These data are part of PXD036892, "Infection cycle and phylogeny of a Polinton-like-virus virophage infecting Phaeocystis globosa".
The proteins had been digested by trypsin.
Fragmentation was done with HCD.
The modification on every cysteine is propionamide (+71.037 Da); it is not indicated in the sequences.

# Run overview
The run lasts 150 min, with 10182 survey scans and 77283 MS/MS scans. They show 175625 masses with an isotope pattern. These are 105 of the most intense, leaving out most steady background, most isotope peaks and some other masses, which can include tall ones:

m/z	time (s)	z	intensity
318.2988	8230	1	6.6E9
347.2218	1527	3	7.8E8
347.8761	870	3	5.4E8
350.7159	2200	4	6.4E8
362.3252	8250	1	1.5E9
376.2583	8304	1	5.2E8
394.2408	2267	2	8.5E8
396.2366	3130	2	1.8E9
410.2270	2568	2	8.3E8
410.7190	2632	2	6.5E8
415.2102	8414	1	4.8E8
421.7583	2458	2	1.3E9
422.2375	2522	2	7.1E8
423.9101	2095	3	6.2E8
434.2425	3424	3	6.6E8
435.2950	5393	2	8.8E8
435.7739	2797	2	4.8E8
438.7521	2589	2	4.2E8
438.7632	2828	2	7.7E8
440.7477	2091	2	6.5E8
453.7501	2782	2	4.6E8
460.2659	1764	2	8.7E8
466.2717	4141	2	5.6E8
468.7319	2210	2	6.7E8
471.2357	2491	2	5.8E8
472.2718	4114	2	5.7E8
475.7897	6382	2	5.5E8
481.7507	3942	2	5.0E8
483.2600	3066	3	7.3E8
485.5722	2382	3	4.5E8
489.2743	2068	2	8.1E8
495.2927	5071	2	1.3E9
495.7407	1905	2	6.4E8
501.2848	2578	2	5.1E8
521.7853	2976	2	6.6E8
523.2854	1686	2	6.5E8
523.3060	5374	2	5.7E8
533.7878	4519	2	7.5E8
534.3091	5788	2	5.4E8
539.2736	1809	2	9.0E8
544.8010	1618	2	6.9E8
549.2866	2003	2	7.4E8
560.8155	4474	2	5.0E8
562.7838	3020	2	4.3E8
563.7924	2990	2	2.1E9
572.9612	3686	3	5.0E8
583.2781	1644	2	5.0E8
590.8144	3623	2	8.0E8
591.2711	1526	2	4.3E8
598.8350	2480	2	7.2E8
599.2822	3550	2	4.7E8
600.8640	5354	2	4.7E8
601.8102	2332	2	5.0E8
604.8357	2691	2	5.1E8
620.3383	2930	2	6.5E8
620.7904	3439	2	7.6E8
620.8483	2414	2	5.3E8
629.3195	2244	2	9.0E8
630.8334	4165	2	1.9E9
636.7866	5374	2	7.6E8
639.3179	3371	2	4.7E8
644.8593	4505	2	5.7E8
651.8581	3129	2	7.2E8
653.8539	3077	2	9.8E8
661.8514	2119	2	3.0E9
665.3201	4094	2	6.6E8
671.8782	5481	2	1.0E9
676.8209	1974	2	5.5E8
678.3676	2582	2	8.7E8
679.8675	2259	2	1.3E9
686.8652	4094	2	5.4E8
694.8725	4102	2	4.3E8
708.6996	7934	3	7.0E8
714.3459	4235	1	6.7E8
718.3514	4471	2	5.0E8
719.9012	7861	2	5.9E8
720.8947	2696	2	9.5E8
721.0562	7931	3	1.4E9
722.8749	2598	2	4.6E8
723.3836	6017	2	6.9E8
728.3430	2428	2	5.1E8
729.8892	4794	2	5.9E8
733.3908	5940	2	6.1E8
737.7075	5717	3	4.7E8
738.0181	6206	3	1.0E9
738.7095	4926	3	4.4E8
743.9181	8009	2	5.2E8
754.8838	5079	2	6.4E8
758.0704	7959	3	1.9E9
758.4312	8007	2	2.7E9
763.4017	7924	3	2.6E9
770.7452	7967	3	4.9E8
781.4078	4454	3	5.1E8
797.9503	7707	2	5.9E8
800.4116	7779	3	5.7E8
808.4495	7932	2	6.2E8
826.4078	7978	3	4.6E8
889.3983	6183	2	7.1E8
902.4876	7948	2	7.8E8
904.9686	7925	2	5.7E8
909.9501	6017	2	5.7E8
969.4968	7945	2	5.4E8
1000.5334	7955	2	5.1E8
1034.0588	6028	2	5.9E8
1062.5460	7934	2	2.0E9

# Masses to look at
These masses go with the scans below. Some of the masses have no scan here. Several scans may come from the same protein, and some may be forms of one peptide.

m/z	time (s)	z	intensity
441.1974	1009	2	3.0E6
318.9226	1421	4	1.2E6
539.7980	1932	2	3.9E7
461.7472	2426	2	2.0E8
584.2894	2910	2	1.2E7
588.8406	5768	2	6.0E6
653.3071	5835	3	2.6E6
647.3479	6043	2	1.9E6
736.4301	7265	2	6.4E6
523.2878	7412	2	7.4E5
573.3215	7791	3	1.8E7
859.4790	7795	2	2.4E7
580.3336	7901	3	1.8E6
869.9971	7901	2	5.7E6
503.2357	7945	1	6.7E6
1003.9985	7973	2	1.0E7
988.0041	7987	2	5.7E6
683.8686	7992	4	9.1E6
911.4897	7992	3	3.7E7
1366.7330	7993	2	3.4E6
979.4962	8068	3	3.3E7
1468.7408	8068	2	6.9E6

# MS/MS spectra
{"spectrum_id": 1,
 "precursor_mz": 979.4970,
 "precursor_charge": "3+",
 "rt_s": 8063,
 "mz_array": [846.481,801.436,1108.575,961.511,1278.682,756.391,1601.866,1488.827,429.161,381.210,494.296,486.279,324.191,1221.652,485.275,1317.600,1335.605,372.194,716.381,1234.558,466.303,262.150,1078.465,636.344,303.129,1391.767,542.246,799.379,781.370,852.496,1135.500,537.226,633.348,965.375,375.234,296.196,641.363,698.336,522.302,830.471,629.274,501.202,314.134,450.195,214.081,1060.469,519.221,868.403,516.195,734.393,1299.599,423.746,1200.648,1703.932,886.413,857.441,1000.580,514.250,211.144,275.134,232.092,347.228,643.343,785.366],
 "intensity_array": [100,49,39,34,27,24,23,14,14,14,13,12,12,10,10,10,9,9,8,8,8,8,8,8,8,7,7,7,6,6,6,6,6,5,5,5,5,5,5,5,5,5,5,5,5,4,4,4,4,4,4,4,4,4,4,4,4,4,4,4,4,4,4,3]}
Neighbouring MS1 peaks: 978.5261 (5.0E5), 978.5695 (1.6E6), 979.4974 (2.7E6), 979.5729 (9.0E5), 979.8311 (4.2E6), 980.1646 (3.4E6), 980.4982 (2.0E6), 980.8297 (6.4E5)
Shortlist:
1. SSAGFSPESDIGVTP(ox)PLGLFDPLNFLSR 80%
2. SSAGFSPESDIGVTPP(ox)LGLFDPLNFLSR 5%
The site of the modification is ambiguous.
From: Uncharacterized protein (PANT1444_LOCUS8497, A0A7S0HFU8, Phaeocystis antarctica)
Fragment matches under the best match: 211.144 (int PL), 262.150 (y2+), 275.134 (a4+), 303.129 (b4+), 314.134 (int SPE), 324.191 (int P(ox)PL), 375.234 (y3+), 381.210 (int P(ox)PLG), 423.746 (y7++), 429.161 (int PESD), 450.195 (b5+), 494.296 (int P(ox)PLGL), 519.221 (b6-H2O+), 522.302 (y4+), 537.226 (b6+), 542.246 (int PESDI), 636.344 (y5+), 641.363 (int P(ox)PLGLF), 643.343 (int PLGLFD), 801.436 (y14++), 846.481 (y7+), 961.511 (y8+), 965.375 (b10+), 1078.465 (b11+), 1108.575 (y9+), 1221.652 (y10+), 1234.558 (b13+), 1278.682 (y11+), 1317.600 (b14-H2O+), 1335.605 (b14+), 1391.767 (y12+), 1488.827 (y13+), 1601.866 (y14+)

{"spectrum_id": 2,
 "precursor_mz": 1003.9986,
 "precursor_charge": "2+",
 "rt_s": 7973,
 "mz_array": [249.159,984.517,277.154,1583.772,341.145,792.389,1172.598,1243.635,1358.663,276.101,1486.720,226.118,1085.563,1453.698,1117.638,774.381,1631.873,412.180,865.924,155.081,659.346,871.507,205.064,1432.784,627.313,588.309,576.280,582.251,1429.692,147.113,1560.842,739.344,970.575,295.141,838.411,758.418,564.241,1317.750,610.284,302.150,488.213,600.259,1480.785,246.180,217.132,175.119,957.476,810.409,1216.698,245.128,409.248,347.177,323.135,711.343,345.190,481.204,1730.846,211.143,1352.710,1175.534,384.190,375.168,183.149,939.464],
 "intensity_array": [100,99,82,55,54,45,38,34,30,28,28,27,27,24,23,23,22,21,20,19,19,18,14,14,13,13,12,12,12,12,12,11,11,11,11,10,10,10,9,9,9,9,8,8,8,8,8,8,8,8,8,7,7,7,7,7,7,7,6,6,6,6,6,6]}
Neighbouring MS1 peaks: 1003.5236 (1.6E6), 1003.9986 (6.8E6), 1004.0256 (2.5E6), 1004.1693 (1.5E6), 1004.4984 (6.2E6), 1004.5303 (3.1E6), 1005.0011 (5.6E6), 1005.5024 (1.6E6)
Shortlist:
1. YIFPGADASTPLFW(diox)YVK 90%
From: sphingolipid C(9)-methyltransferase (PANT1444_LOCUS6608, A0A7S0HJ48, Phaeocystis antarctica)
Fragment matches: 147.113 (y1+), 155.081 (int PG), 183.149 (int PL-CO), 211.143 (int PL), 217.132 (int FP-CO), 226.118 (int PGA), 245.128 (int FP), 246.180 (y2+), 249.159 (a2+), 277.154 (b2+), 302.150 (int FPG), 341.145 (int PGAD), 409.248 (y3+), 412.180 (int PGADA), 481.204 (int W(diox)YV), 576.280 (int PLFW(diox)), 610.284 (y4-NH3+), 627.313 (y4+), 739.344 (int PLFW(diox)Y), 774.381 (y5+), 792.389 (y14++), 838.411 (int PLFW(diox)YV), 865.924 (y15++), 984.517 (y7+), 1085.563 (y8+), 1172.598 (y9+), 1243.635 (y10+), 1358.663 (y11+), 1429.692 (y12+), 1486.720 (y13+), 1583.772 (y14+), 1730.846 (y15+)

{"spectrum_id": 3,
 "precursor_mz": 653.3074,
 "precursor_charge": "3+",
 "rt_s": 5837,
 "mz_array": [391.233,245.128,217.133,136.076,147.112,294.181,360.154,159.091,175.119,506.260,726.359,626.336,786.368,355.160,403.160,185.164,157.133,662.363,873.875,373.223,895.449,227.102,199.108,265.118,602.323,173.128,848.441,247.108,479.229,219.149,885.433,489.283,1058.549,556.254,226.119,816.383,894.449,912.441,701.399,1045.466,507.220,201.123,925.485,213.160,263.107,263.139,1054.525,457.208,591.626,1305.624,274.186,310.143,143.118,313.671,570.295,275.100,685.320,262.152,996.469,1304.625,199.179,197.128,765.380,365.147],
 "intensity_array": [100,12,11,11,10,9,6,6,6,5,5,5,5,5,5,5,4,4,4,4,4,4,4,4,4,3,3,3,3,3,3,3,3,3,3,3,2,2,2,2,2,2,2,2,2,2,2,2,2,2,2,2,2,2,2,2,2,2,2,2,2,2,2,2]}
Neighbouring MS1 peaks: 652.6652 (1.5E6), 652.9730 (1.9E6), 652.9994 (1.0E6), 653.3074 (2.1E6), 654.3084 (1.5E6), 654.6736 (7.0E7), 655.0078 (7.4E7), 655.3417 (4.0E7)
Shortlist:
1. KGSNWQDTQWGLFM(ox)SR selected as M+1 60%
From: sphingolipid C(9)-methyltransferase (PANT1444_LOCUS6608, A0A7S0HJ48, Phaeocystis antarctica), if the peptide is right
Fragment matches: 159.091 (immonium W), 175.119 (y1+), 262.152 (y2+), 556.254 (y4+), 662.363 (y6-CH4SO+), 726.359 (y6+), 848.441 (y7-CH4SO+), 912.441 (y7+), 1045.466 (b9+)

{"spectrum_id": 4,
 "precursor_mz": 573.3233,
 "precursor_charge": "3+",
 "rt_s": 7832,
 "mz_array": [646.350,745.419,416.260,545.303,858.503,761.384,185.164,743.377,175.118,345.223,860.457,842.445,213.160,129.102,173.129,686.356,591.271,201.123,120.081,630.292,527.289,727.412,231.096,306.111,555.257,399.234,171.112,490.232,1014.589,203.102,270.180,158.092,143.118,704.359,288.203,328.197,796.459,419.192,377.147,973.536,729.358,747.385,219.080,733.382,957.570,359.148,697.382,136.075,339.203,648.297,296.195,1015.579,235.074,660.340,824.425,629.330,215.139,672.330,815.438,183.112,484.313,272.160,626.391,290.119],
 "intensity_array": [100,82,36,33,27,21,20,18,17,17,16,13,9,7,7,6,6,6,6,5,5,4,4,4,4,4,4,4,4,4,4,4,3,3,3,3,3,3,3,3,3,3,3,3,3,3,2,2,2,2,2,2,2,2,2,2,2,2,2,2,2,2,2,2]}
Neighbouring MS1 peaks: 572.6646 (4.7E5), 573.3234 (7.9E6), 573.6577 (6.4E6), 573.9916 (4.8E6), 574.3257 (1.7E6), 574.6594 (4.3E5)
Shortlist: not identified

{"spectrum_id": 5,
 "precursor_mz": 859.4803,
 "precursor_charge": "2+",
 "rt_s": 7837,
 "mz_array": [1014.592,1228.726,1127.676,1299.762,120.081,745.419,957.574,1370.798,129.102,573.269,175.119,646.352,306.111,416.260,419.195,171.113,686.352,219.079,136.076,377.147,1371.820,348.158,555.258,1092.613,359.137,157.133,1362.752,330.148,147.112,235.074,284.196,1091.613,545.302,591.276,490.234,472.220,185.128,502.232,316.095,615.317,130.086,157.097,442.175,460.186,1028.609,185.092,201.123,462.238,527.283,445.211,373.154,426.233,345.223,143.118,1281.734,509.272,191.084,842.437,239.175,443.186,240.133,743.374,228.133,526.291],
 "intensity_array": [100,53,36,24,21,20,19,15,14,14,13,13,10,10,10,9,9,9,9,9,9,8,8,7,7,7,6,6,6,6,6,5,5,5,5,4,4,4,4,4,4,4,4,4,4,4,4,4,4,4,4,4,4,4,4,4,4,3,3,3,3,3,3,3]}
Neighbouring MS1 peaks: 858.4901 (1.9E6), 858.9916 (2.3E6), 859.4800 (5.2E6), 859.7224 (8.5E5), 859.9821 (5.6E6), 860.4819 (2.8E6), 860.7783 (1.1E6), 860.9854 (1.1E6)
Shortlist:
1. LSM(ox)AATLGVIVTE(me)GGIR 45%
From: Uncharacterized protein (PANT1444_LOCUS8497, A0A7S0HFU8, Phaeocystis antarctica), if the peptide is right
Fragment matches: 129.102 (int GV-CO), 143.118 (int LG-CO), 157.097 (int GV), 171.113 (int LG), 175.119 (y1+), 191.084 (int M(ox)A-CO), 201.123 (b2+), 219.079 (int M(ox)A), 228.133 (int GGI), 235.074 (int SM(ox)), 306.111 (int SM(ox)A), 330.148 (b3-H2O+), 345.223 (y3+), 348.158 (b3+), 377.147 (int SM(ox)AA), 419.195 (b4+), 426.233 (b5-CH4SO+), 462.238 (a5+), 472.220 (b5-H2O+), 490.234 (b5+), 527.283 (b6-CH4SO+), 545.302 (y5+), 573.269 (b6-H2O+), 591.276 (b6+), 646.352 (y6+), 686.352 (b7-H2O+), 743.374 (b8-H2O+), 745.419 (y7+), 842.437 (b9-H2O+), 957.574 (y9+), 1014.592 (y10+), 1127.676 (y11+), 1228.726 (y12+), 1299.762 (y13+), 1370.798 (y14+)

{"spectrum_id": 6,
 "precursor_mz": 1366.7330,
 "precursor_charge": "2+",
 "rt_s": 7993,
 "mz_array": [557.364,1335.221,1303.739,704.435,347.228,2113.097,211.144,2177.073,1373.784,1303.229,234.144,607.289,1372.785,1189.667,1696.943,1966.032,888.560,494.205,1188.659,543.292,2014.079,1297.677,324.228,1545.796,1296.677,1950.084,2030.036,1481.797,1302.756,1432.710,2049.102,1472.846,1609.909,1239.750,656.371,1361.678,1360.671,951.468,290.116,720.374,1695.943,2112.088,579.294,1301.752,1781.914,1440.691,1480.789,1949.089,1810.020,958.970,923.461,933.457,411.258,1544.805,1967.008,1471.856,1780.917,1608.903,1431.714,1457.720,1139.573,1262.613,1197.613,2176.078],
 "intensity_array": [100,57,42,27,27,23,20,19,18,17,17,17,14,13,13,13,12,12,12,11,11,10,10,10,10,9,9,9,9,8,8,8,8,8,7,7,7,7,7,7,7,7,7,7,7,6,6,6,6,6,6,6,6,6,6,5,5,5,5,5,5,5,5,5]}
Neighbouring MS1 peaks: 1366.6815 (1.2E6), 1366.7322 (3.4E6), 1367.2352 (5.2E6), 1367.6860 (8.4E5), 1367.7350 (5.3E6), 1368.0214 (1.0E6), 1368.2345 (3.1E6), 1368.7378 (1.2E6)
Shortlist:
1. AAM(ox)FGIIGM(ox)ISHVALGQDALFPIISK 99%
From: Uncharacterized protein (PANT1444_LOCUS8497, A0A7S0HFU8, Phaeocystis antarctica)
Fragment matches: 234.144 (y2+), 290.116 (b3+), 324.228 (int PII), 347.228 (y3+), 411.258 (int PIIS), 494.205 (b5+), 543.292 (b6-CH4SO+), 557.364 (y5+), 579.294 (a6+), 607.289 (b6+), 656.371 (b7-CH4SO+), 704.435 (y6+), 720.374 (b7+), 888.560 (y8+), 1188.659 (y11+), 1189.667 (y11+ iso1), 1197.613 (b12-CH4SO+), 1296.677 (b13-CH4SO+), 1297.677 (b13-CH4SO+ iso1), 1301.752 (y12+), 1302.756 (y12+ iso1), 1360.671 (b13+), 1361.678 (b13+ iso1), 1372.785 (y13+), 1373.784 (y13+ iso1), 1431.714 (b14+), 1432.710 (b14+ iso1), 1471.856 (y14+), 1480.789 (b15-CH4SO+), 1481.797 (b15-CH4SO+ iso1), 1544.805 (b15+), 1545.796 (b15+ iso1), 1608.903 (y15+), 1609.909 (y15+ iso1), 1695.943 (y16+), 1696.943 (y16+ iso1), 1949.089 (y19-CH4SO+), 1950.084 (y19-CH4SO+ iso1), 2112.088 (b21-CH4SO+), 2176.078 (b21+)

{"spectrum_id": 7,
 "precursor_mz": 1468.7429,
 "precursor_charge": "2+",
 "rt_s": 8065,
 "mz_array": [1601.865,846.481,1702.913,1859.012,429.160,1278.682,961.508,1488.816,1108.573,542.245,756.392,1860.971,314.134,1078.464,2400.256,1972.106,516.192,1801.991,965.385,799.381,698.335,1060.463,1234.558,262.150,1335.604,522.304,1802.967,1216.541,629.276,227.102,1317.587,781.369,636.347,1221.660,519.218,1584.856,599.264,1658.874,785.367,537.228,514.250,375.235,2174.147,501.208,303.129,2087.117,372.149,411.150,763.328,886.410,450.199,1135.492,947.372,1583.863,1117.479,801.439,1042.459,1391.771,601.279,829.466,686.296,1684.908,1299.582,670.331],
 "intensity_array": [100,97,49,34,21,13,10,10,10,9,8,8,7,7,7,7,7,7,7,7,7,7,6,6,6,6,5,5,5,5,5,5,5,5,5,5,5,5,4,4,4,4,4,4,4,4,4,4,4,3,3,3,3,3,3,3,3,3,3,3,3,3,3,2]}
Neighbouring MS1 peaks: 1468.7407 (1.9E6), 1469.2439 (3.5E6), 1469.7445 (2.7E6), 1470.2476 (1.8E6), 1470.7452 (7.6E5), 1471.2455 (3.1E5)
Shortlist:
1. SSAGFSPESDIGVTP(ox)PLGLFDPLNFLSR 85%
From: Uncharacterized protein (PANT1444_LOCUS8497, A0A7S0HFU8, Phaeocystis antarctica)
Fragment matches: 227.102 (int PE), 262.150 (y2+), 303.129 (b4+), 314.134 (int SPE), 375.235 (y3+), 429.160 (int PESD), 450.199 (b5+), 519.218 (b6-H2O+), 522.304 (y4+), 537.228 (b6+), 542.245 (int PESDI), 599.264 (int PESDIG), 636.347 (y5+), 763.328 (b8+), 801.439 (y14++), 829.466 (y7-NH3+), 846.481 (y7+), 947.372 (b10-H2O+), 961.508 (y8+), 965.385 (b10+), 1060.463 (b11-H2O+), 1078.464 (b11+), 1108.573 (y9+), 1117.479 (b12-H2O+), 1135.492 (b12+), 1216.541 (b13-H2O+), 1221.660 (y10+), 1234.558 (b13+), 1278.682 (y11+), 1317.587 (b14-H2O+), 1335.604 (b14+), 1391.771 (y12+), 1488.816 (y13+), 1583.863 (y14-H2O+), 1584.856 (y14-NH3+), 1601.865 (y14+), 1684.908 (y15-H2O+), 1702.913 (y15+), 1801.991 (y16+), 1859.012 (y17+), 1972.106 (y18+), 2087.117 (y19+), 2174.147 (y20+), 2400.256 (y22+)

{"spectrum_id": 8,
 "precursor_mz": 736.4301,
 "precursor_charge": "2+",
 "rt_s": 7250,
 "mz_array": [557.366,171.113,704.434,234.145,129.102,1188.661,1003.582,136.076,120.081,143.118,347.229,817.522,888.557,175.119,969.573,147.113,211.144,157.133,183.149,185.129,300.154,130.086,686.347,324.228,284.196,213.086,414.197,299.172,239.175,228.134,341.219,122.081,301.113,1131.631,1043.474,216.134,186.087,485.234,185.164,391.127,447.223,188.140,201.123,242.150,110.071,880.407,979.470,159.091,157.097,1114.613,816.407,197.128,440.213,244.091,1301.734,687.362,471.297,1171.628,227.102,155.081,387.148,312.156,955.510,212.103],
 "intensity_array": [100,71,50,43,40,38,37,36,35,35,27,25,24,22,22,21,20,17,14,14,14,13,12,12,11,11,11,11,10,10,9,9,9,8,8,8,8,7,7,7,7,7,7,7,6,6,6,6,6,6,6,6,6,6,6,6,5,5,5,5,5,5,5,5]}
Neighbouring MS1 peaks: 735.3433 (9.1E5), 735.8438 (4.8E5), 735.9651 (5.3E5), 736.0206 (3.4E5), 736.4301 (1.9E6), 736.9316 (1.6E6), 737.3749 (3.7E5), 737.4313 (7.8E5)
Against scan 6, the neutral mass is about 1260.61 Da lighter. The peaks in common include that scan's y2+, y3+, y5+, y6+, y8+ and y11+. Shifted by that mass: scan 6's b14+ to 171.113 (b2+ here), b15+ to 284.196 (b3+ here).
Shortlist:
1. VALGQDALFPIISK 99%
From: Uncharacterized protein (PANT1444_LOCUS8497, A0A7S0HFU8, Phaeocystis antarctica)
Fragment matches: 120.081 (immonium F), 129.102 (y1-H2O+), 130.086 (y1-NH3+), 143.118 (a2+), 147.113 (y1+), 157.133 (int AL-CO), 171.113 (b2+), 183.149 (int PI-CO), 185.129 (int AL), 186.087 (int GQ), 201.123 (int IS), 211.144 (int PI), 216.134 (y2-H2O+), 234.145 (y2+), 242.150 (int ALG), 244.091 (int QD), 284.196 (b3+), 299.172 (int LGQ), 300.154 (int DAL), 301.113 (int GQD), 324.228 (int PII), 341.219 (b4+), 347.229 (y3+), 414.197 (int LGQD), 447.223 (int DALF), 471.297 (int LFPI), 557.366 (y5+), 704.434 (y6+), 817.522 (y7+), 888.557 (y8+), 1003.582 (y9+), 1114.613 (y10-NH3+), 1131.631 (y10+), 1171.628 (y11-NH3+), 1188.661 (y11+)

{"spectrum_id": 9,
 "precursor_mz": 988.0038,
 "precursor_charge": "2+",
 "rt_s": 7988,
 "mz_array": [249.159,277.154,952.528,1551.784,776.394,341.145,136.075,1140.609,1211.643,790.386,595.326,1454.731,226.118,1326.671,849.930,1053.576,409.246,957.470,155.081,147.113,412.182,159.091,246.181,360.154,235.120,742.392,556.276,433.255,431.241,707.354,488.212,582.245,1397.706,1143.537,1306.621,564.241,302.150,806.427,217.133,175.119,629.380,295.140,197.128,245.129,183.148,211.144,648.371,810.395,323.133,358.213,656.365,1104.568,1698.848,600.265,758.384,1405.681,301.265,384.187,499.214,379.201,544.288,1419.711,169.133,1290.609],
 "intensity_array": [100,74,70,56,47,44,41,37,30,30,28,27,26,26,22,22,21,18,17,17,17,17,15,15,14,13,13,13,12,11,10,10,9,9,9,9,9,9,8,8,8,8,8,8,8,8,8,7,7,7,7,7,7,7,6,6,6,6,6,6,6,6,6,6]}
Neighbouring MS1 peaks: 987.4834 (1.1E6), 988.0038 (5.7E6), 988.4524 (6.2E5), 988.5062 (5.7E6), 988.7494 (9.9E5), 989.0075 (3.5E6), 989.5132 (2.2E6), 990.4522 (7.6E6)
Relative to scan 2, this peptide measures about 31.99 Da lighter. Shared peaks include that scan's b2+, y1+, y2+ and y3+. Moved by the same mass: scan 2's y4+ to 595.326, y5+ to 742.392, y7+ to 952.528, y8+ to 1053.576, y9+ to 1140.609.
Shortlist:
1. YIFPGADASTPLFWYVK 99%
From: sphingolipid C(9)-methyltransferase (PANT1444_LOCUS6608, A0A7S0HJ48, Phaeocystis antarctica)
Fragment matches: 136.075 (immonium Y), 147.113 (y1+), 155.081 (int PG), 159.091 (immonium W), 183.148 (int PL-CO), 211.144 (int PL), 217.133 (int FP-CO), 226.118 (int PGA), 245.129 (int FP), 246.181 (y2+), 249.159 (a2+), 277.154 (b2+), 302.150 (int FPG), 341.145 (int PGAD), 358.213 (int IFP), 409.246 (y3+), 412.182 (int PGADA), 499.214 (int PGADAS), 544.288 (int PLFW), 595.326 (y4+), 707.354 (int PLFWY), 742.392 (y5+), 776.394 (y14++), 806.427 (int PLFWYV), 849.930 (y15++), 952.528 (y7+), 1053.576 (y8+), 1140.609 (y9+), 1211.643 (y10+), 1326.671 (y11+), 1397.706 (y12+), 1454.731 (y13+), 1551.784 (y14+), 1698.848 (y15+)

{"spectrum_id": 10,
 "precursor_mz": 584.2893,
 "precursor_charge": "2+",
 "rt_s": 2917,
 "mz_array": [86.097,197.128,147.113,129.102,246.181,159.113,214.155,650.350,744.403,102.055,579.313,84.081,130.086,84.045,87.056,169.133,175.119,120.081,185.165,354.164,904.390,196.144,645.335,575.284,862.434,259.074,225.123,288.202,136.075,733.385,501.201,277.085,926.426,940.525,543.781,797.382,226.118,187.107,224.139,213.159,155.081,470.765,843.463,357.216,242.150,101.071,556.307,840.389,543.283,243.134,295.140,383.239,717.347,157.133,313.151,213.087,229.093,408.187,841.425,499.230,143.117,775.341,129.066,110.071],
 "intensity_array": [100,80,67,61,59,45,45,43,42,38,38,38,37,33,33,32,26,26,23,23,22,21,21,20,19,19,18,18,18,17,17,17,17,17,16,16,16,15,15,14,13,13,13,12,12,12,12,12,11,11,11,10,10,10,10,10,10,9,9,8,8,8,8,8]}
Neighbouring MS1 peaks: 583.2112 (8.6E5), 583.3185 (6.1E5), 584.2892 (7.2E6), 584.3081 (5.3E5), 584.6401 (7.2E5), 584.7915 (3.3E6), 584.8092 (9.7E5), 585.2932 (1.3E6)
Shortlist:
1. QLEM(ox)AGFEVK 99%
From: sphingolipid C(9)-methyltransferase (PANT1444_LOCUS6608, A0A7S0HJ48, Phaeocystis antarctica)
Fragment matches: 84.045 (immonium E-H2O), 84.081 (immonium K-NH3), 86.097 (immonium L/I), 101.071 (a1+), 102.055 (immonium E), 120.081 (immonium F), 129.066 (int AG), 129.102 (y1-H2O+), 130.086 (y1-NH3+), 147.113 (y1+), 214.155 (a2+), 224.139 (b2-H2O+), 225.123 (b2-NH3+), 242.150 (b2+), 243.134 (int LE), 246.181 (y2+), 259.074 (int EM(ox)-H2O), 277.085 (int EM(ox)), 354.164 (b3-NH3+), 357.216 (y3-H2O+), 501.201 (b4-NH3+), 575.284 (precursor-H2O++), 579.313 (y5+), 650.350 (y6+), 733.385 (y7-CH4SO+), 775.341 (b7-H2O+), 797.382 (y7+), 862.434 (y8-CH4SO+), 904.390 (b8-H2O+), 926.426 (y8+)

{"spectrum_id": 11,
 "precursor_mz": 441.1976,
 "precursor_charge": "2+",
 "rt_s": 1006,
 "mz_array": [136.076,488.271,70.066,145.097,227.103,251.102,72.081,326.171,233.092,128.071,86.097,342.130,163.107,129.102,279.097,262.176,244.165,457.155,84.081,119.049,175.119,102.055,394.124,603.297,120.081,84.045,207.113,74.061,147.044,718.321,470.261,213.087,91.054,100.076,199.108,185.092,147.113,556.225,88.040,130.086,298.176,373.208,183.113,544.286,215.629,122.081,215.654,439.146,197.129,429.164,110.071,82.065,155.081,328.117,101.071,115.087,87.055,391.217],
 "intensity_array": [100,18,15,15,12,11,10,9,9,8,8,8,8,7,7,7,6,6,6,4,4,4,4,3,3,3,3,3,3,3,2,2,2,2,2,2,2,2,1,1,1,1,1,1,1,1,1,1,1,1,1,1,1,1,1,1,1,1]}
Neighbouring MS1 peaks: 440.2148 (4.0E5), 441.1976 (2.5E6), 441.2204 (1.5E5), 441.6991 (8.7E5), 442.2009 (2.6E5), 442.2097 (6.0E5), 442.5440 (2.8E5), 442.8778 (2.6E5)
Shortlist: not identified

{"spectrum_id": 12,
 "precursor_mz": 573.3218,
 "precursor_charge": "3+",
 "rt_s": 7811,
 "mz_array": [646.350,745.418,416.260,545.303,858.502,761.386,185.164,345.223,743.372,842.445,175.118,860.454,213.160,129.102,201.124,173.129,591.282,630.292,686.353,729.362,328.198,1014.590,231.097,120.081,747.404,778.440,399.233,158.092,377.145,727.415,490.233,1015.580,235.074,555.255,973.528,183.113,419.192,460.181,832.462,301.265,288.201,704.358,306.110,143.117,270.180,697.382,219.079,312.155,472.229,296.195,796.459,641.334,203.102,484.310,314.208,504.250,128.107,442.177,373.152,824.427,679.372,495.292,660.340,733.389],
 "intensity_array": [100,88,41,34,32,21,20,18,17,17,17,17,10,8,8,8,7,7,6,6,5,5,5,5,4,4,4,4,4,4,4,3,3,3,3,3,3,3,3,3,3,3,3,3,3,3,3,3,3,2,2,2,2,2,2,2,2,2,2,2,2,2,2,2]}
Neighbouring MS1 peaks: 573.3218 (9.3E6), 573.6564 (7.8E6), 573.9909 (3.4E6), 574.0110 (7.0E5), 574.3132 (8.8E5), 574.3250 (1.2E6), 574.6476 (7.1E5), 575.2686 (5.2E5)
Shortlist: no reliable match

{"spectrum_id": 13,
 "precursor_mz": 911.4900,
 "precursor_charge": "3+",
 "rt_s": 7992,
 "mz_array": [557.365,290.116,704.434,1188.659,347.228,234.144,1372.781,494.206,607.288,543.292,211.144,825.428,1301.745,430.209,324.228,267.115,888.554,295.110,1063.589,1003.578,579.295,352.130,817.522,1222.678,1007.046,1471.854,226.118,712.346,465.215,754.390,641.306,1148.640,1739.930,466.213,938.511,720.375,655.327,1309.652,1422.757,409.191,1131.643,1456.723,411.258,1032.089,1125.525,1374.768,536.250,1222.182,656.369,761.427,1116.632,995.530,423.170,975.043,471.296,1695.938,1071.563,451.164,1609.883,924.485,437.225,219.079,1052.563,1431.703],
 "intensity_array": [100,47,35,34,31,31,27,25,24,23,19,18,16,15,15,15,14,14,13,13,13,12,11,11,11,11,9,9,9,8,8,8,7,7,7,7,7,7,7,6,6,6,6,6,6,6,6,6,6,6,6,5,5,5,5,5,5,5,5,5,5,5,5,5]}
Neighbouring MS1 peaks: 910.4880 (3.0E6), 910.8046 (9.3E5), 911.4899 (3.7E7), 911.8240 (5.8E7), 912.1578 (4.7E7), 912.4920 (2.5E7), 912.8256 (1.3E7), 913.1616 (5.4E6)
Same neutral mass as scan 6, at another charge and at about the same time. The peaks in common include that scan's y5+, y6+, y8+, y11+, y12+, y13+, y14+ and y16+.
Shortlist:
1. AAM(ox)FGIIGM(ox)ISHVALGQDALFPIISK 99%
From: Uncharacterized protein (PANT1444_LOCUS8497, A0A7S0HFU8, Phaeocystis antarctica)
Fragment matches: 211.144 (int PI), 219.079 (int AM(ox)), 226.118 (b3-CH4SO+), 234.144 (y2+), 267.115 (int M(ox)F-CO), 290.116 (b3+), 295.110 (int M(ox)F), 324.228 (int PII), 347.228 (y3+), 352.130 (int M(ox)FG), 411.258 (int PIIS), 423.170 (int AM(ox)FG), 430.209 (b5-CH4SO+), 465.215 (int M(ox)FGI), 466.213 (a5+), 471.296 (int LFPI), 494.206 (b5+), 543.292 (b6-CH4SO+), 557.365 (y5+), 579.295 (a6+), 607.288 (b6+), 704.434 (y6+), 720.375 (b7+), 817.522 (y7+), 888.554 (y8+), 975.043 (y19-CH4SO++), 1003.578 (y9+), 1007.046 (y19++), 1063.589 (y20++), 1131.643 (y10+), 1148.640 (y22++), 1188.659 (y11+), 1222.182 (y23++), 1222.678 (y23++ iso1), 1301.745 (y12+), 1372.781 (y13+), 1431.703 (b14+), 1471.854 (y14+), 1695.938 (y16+)

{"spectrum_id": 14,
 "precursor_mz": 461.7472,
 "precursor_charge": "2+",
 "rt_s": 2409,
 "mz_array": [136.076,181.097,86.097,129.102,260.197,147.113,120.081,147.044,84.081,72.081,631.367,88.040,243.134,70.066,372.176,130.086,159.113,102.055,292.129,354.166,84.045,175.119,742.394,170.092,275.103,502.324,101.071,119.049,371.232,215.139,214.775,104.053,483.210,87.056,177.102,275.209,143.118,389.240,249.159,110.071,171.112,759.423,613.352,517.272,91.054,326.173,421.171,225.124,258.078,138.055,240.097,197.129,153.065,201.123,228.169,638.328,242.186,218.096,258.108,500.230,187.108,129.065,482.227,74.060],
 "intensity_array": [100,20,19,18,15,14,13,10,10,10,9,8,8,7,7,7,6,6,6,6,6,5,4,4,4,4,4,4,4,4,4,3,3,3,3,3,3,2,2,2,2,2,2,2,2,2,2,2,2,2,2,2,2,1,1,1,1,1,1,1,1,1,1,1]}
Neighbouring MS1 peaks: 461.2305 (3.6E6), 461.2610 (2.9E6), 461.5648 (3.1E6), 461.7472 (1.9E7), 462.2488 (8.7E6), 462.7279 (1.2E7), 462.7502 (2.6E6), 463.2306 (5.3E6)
Shortlist:
1. YQEIEIK 50%
2. YQELEIK 50%
The sequence fits with Ile and with Leu.
From: Uncharacterized protein (PANT1444_LOCUS8497, A0A7S0HFU8, Phaeocystis antarctica)
Fragment matches under the best match: 84.045 (immonium E-H2O), 84.081 (immonium K-NH3), 86.097 (immonium L/I), 101.071 (immonium Q), 102.055 (immonium E), 129.102 (y1-H2O+), 130.086 (y1-NH3+), 136.076 (immonium Y), 147.113 (y1+), 215.139 (int EI-CO), 225.124 (int EI-H2O), 240.097 (int QE-H2O), 242.186 (y2-H2O+), 243.134 (int EI), 258.108 (int QE), 260.197 (y2+), 275.103 (b2-NH3+), 292.129 (b2+), 354.166 (int EIE-H2O), 371.232 (y3-H2O+), 372.176 (int EIE), 389.240 (y3+), 421.171 (b3+), 502.324 (y4+), 613.352 (y5-H2O+), 631.367 (y5+), 742.394 (y6-NH3+), 759.423 (y6+)

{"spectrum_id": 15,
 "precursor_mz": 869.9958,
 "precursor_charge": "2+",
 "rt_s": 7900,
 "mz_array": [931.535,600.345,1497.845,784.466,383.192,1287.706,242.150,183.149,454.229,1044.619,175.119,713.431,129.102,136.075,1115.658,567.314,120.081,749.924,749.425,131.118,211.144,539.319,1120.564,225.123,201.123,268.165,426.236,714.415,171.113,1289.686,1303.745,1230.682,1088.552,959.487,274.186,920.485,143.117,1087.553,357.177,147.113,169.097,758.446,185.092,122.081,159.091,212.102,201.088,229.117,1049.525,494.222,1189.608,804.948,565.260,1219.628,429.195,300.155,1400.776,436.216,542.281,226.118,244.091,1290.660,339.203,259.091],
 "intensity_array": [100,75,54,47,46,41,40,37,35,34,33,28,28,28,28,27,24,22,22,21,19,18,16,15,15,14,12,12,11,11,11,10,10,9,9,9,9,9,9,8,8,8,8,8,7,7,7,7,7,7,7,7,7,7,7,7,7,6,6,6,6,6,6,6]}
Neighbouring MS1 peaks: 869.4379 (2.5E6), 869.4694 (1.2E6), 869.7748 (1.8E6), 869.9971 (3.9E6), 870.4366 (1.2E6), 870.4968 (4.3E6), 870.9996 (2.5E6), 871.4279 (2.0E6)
Shortlist:
1. IQPLGDAIFALPSAAVR 99%
From: Amine oxidase (PANT1444_LOCUS1568, A0A7S0HCL7, Phaeocystis antarctica)
Fragment matches: 120.081 (immonium F), 143.117 (int LG-CO), 171.113 (int LG), 175.119 (y1+), 183.149 (int PL-CO), 185.092 (int PS), 211.144 (int PL), 225.123 (b2-NH3+), 226.118 (int QP), 242.150 (b2+), 244.091 (int GDA), 268.165 (int PLG), 274.186 (y2+), 300.155 (int DAI), 339.203 (b3+), 357.177 (int LGDA), 383.192 (int PLGD), 426.236 (int PSAAV), 454.229 (int PLGDA), 567.314 (int PLGDAI), 600.345 (y6+), 713.431 (y7+), 749.425 (y15++), 749.924 (y15++ iso1), 784.466 (y8+), 931.535 (y9+), 1044.619 (y10+), 1115.658 (y11+), 1230.682 (y12+), 1287.706 (y13+), 1400.776 (y14+), 1497.845 (y15+)

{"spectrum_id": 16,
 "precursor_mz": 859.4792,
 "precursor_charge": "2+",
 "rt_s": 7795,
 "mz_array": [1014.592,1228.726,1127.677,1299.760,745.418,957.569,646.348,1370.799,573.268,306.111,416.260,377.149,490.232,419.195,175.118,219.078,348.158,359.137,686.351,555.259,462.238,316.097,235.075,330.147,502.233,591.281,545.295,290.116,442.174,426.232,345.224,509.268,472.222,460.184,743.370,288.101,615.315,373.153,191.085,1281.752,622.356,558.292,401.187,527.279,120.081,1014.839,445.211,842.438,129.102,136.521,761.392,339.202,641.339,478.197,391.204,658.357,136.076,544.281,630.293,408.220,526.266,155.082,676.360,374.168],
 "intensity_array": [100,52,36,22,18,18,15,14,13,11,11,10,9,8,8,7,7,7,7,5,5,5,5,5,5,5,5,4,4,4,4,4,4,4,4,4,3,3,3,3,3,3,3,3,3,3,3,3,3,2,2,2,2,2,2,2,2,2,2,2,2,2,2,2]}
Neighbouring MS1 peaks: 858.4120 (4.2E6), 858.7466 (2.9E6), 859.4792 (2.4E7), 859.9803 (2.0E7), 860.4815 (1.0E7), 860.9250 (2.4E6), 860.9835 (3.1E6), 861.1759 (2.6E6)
Shortlist:
1. LSM(ox)AATLGVIVTE(me)GGIR 40%
From: Uncharacterized protein (PANT1444_LOCUS8497, A0A7S0HFU8, Phaeocystis antarctica), if the peptide is right
Fragment matches: 175.118 (y1+), 191.085 (int M(ox)A-CO), 219.078 (int M(ox)A), 235.075 (int SM(ox)), 288.101 (int SM(ox)A-H2O), 290.116 (int M(ox)AA), 306.111 (int SM(ox)A), 330.147 (b3-H2O+), 345.224 (y3+), 348.158 (b3+), 377.149 (int SM(ox)AA), 401.187 (b4-H2O+), 419.195 (b4+), 426.232 (b5-CH4SO+), 462.238 (a5+), 472.222 (b5-H2O+), 490.232 (b5+), 527.279 (b6-CH4SO+), 573.268 (b6-H2O+), 591.281 (b6+), 646.348 (y6+), 686.351 (b7-H2O+), 743.370 (b8-H2O+), 745.418 (y7+), 761.392 (b8+), 842.438 (b9-H2O+), 957.569 (y9+), 1014.592 (y10+), 1127.677 (y11+), 1228.726 (y12+), 1281.752 (y13-H2O+), 1299.760 (y13+), 1370.799 (y14+)

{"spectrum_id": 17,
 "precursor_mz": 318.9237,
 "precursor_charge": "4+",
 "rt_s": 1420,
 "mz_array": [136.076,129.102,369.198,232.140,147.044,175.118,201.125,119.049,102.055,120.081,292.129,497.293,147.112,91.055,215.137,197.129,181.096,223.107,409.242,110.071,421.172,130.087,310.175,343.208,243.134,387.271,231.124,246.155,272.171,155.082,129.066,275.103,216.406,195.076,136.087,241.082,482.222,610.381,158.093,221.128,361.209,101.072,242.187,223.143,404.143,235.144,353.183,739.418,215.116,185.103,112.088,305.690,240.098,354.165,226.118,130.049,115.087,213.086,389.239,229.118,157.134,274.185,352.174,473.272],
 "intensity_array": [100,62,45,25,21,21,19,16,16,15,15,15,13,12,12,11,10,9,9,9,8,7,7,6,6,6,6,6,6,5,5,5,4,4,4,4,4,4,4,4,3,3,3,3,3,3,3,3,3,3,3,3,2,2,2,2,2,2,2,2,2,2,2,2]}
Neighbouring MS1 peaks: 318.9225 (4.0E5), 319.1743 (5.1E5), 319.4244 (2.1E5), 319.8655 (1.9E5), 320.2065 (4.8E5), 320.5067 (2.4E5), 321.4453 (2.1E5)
Shortlist:
1. YQEIEIKHGR 50%
2. YQELEIKHGR 50%
The sequence fits with Ile and with Leu.
From: Uncharacterized protein (PANT1444_LOCUS8497, A0A7S0HFU8, Phaeocystis antarctica)
Fragment matches under the best match: 101.072 (immonium Q), 102.055 (immonium E), 110.071 (immonium H), 112.088 (immonium R-NH3), 136.076 (immonium Y), 158.093 (y1-NH3+), 175.118 (y1+), 185.103 (y3++), 215.116 (y2-NH3+), 215.137 (int EI-CO), 232.140 (y2+), 242.187 (int IK), 243.134 (int EI), 275.103 (b2-NH3+), 292.129 (b2+), 305.690 (y5++), 352.174 (y3-NH3+), 361.209 (y6-H2O++), 369.198 (y3+), 404.143 (b3-NH3+), 421.172 (b3+), 497.293 (y4+), 610.381 (y5+), 739.418 (y6+)

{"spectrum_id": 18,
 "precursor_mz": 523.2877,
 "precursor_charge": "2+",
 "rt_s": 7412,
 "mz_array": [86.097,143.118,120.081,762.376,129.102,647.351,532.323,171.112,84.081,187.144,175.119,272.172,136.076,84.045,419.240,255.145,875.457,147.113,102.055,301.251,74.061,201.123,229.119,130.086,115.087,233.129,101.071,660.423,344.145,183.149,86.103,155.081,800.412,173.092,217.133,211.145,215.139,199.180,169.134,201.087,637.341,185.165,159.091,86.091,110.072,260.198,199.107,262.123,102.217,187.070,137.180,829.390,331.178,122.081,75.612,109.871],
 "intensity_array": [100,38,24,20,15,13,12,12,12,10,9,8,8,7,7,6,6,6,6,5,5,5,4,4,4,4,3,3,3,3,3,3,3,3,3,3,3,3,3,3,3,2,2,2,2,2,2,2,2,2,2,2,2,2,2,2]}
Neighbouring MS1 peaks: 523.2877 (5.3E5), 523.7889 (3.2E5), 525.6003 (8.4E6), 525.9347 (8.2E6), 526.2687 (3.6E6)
Shortlist:
1. GLIDDLFPR 99%
From: Dynein heavy chain hydrolytic ATP-binding dynein motor region domain-containing protein (PANT1444_LOCUS1515, A0A7S0E014, Phaeocystis antarctica)
Fragment matches: 86.097 (immonium L/I), 120.081 (immonium F), 143.118 (a2+), 171.112 (b2+), 175.119 (y1+), 201.123 (int ID-CO), 229.119 (int ID), 255.145 (y2-NH3+), 272.172 (y2+), 344.145 (int IDD), 419.240 (y3+), 532.323 (y4+), 647.351 (y5+), 762.376 (y6+), 875.457 (y7+)

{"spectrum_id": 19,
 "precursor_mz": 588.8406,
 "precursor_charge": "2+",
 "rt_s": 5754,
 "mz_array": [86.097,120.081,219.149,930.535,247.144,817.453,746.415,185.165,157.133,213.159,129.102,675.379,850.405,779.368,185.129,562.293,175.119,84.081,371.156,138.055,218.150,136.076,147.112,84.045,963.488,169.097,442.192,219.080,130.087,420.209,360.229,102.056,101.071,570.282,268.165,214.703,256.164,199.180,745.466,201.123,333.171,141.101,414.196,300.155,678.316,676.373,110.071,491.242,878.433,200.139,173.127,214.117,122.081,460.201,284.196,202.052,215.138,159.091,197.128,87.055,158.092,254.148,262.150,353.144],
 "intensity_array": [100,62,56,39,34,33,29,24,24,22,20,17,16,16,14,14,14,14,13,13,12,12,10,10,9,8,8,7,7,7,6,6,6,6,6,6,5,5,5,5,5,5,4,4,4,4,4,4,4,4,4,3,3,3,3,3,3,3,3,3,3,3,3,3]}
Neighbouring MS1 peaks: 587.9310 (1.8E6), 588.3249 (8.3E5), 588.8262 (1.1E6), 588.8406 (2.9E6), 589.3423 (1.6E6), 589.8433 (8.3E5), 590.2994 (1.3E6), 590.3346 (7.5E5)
Shortlist:
1. FVLAALNSVSR 99%
From: Uncharacterized protein (PANT1444_LOCUS13889, A0A7S0EWM9, Phaeocystis antarctica)
Fragment matches: 86.097 (immonium L/I), 87.055 (immonium N), 120.081 (immonium F), 157.133 (int LA-CO), 158.092 (y1-NH3+), 175.119 (y1+), 185.129 (int LA), 185.165 (int VL-CO), 213.159 (int VL), 219.149 (a2+), 247.144 (b2+), 256.164 (int LAA), 262.150 (y2+), 284.196 (int VLA), 360.229 (b3+), 562.293 (y5+), 675.379 (y6+), 746.415 (y7+), 817.453 (y8+), 930.535 (y9+)

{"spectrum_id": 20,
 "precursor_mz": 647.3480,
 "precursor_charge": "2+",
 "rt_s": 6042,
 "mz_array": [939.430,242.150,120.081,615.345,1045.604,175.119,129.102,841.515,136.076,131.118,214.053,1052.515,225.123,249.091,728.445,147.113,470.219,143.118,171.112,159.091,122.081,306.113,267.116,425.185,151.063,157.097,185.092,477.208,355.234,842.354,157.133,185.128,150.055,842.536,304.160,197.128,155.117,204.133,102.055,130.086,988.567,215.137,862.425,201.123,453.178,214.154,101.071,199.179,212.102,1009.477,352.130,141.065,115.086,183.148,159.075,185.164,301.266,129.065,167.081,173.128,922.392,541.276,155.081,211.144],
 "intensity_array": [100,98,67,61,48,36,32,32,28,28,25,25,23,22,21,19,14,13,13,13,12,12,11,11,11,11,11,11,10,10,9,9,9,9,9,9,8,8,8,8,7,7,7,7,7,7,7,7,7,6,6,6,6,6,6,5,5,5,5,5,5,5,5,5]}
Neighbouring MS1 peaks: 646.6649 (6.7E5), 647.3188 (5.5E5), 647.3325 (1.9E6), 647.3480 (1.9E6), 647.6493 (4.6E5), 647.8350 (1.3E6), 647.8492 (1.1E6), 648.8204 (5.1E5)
Shortlist:
1. TM(ox)GFLLPTIER 99%
From: Helicase ATP-binding domain-containing protein (PANT1444_LOCUS19023, A0A7S0I0K2, Phaeocystis antarctica)
Fragment matches: 102.055 (immonium E), 120.081 (immonium F), 175.119 (y1+), 185.092 (b2-CH4SO+), 249.091 (b2+), 304.160 (y2+), 306.113 (b3+), 352.130 (int M(ox)GF), 425.185 (a4+), 453.178 (b4+), 615.345 (y5+), 728.445 (y6+), 841.515 (y7+), 988.567 (y8+), 1045.604 (y9+)

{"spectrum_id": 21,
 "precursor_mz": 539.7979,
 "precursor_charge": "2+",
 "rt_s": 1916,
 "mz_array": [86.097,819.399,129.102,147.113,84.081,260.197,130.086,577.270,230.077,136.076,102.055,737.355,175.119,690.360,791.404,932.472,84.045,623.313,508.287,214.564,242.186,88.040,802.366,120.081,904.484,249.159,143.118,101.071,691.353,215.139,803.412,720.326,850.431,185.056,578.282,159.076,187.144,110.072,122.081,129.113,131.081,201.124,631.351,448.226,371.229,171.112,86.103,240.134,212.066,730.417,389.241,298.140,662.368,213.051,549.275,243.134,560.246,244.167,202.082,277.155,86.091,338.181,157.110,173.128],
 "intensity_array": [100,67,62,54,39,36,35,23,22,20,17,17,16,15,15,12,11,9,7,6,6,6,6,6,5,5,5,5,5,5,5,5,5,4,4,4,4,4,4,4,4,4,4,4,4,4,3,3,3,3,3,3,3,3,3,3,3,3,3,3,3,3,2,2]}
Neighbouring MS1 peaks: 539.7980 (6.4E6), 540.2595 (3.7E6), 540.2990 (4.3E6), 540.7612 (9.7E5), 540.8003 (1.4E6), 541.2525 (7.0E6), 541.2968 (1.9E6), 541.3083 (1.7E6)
Shortlist:
1. RYQEIEIK 50%
2. RYQELEIK 50%
The sequence fits with Ile and with Leu.
From: Uncharacterized protein (PANT1444_LOCUS8497, A0A7S0HFU8, Phaeocystis antarctica)
Fragment matches under the best match: 84.045 (immonium E-H2O), 84.081 (immonium K-NH3), 86.097 (immonium L/I), 101.071 (immonium Q), 102.055 (immonium E), 129.102 (y1-H2O+), 129.113 (a1+), 130.086 (y1-NH3+), 136.076 (immonium Y), 147.113 (y1+), 215.139 (int EI-CO), 242.186 (y2-H2O+), 243.134 (int EI), 260.197 (y2+), 371.229 (y3-H2O+), 389.241 (y3+), 448.226 (b3+), 549.275 (a4+), 560.246 (b4-NH3+), 577.270 (b4+), 690.360 (b5+), 791.404 (a6+), 802.366 (b6-NH3+), 819.399 (b6+), 904.484 (y7-H2O+), 932.472 (b7+)

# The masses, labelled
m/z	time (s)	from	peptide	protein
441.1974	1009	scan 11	unknown	-
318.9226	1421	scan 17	YQEIEIKHGR (I or L uncertain)	Uncharacterized protein (A0A7S0HFU8)
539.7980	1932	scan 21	RYQEIEIK (I or L uncertain)	Uncharacterized protein (A0A7S0HFU8)
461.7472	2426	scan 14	YQEIEIK (I or L uncertain)	Uncharacterized protein (A0A7S0HFU8)
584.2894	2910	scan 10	QLEM(ox)AGFEVK	sphingolipid C(9)-methyltransferase (A0A7S0HJ48)
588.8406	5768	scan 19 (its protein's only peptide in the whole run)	FVLAALNSVSR	Uncharacterized protein (A0A7S0EWM9) (rests on one peptide)
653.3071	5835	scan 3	KGSNWQDTQWGLFM(ox)SR selected as M+1 (uncertain)	sphingolipid C(9)-methyltransferase (A0A7S0HJ48), if the peptide is right
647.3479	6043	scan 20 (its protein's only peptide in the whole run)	TM(ox)GFLLPTIER	Helicase ATP-binding domain-containing protein (A0A7S0I0K2) (rests on one peptide)
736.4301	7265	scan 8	VALGQDALFPIISK	Uncharacterized protein (A0A7S0HFU8)
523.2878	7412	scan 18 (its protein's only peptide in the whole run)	GLIDDLFPR	Dynein heavy chain hydrolytic ATP-binding dynein motor region domain-containing protein (A0A7S0E014) (rests on one peptide)
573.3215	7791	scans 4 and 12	unknown	-
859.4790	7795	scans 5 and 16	LSM(ox)AATLGVIVTE(me)GGIR (only a guess)	Uncharacterized protein (A0A7S0HFU8), if the peptide is right
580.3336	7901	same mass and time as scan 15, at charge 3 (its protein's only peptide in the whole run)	IQPLGDAIFALPSAAVR	Amine oxidase (A0A7S0HCL7) (rests on one peptide)
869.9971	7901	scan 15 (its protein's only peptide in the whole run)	IQPLGDAIFALPSAAVR	Amine oxidase (A0A7S0HCL7) (rests on one peptide)
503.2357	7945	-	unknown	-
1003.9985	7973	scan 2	YIFPGADASTPLFW(diox)YVK	sphingolipid C(9)-methyltransferase (A0A7S0HJ48)
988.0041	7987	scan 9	YIFPGADASTPLFWYVK	sphingolipid C(9)-methyltransferase (A0A7S0HJ48)
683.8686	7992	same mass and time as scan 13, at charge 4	AAM(ox)FGIIGM(ox)ISHVALGQDALFPIISK	Uncharacterized protein (A0A7S0HFU8)
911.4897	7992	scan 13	AAM(ox)FGIIGM(ox)ISHVALGQDALFPIISK	Uncharacterized protein (A0A7S0HFU8)
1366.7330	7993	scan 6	AAM(ox)FGIIGM(ox)ISHVALGQDALFPIISK	Uncharacterized protein (A0A7S0HFU8)
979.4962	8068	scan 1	SSAGFSPESDIGVTP(ox)PLGLFDPLNFLSR (site uncertain)	Uncharacterized protein (A0A7S0HFU8)
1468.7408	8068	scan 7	SSAGFSPESDIGVTP(ox)PLGLFDPLNFLSR	Uncharacterized protein (A0A7S0HFU8)

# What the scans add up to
- Scans 1, 6, 7, 8, 13, 14, 17 and 21: 6 peptides of Uncharacterized protein (PANT1444_LOCUS8497, A0A7S0HFU8, Phaeocystis antarctica). These scans cover residues 68-95, 102-112 and 217-242 of its 242 residues. Scans 5 and 16 may belong here too.
- Scans 2, 9 and 10: 2 peptides of sphingolipid C(9)-methyltransferase (PANT1444_LOCUS6608, A0A7S0HJ48, Phaeocystis antarctica). These scans cover residues 371-397 of its 510 residues. Scan 3 may belong here too.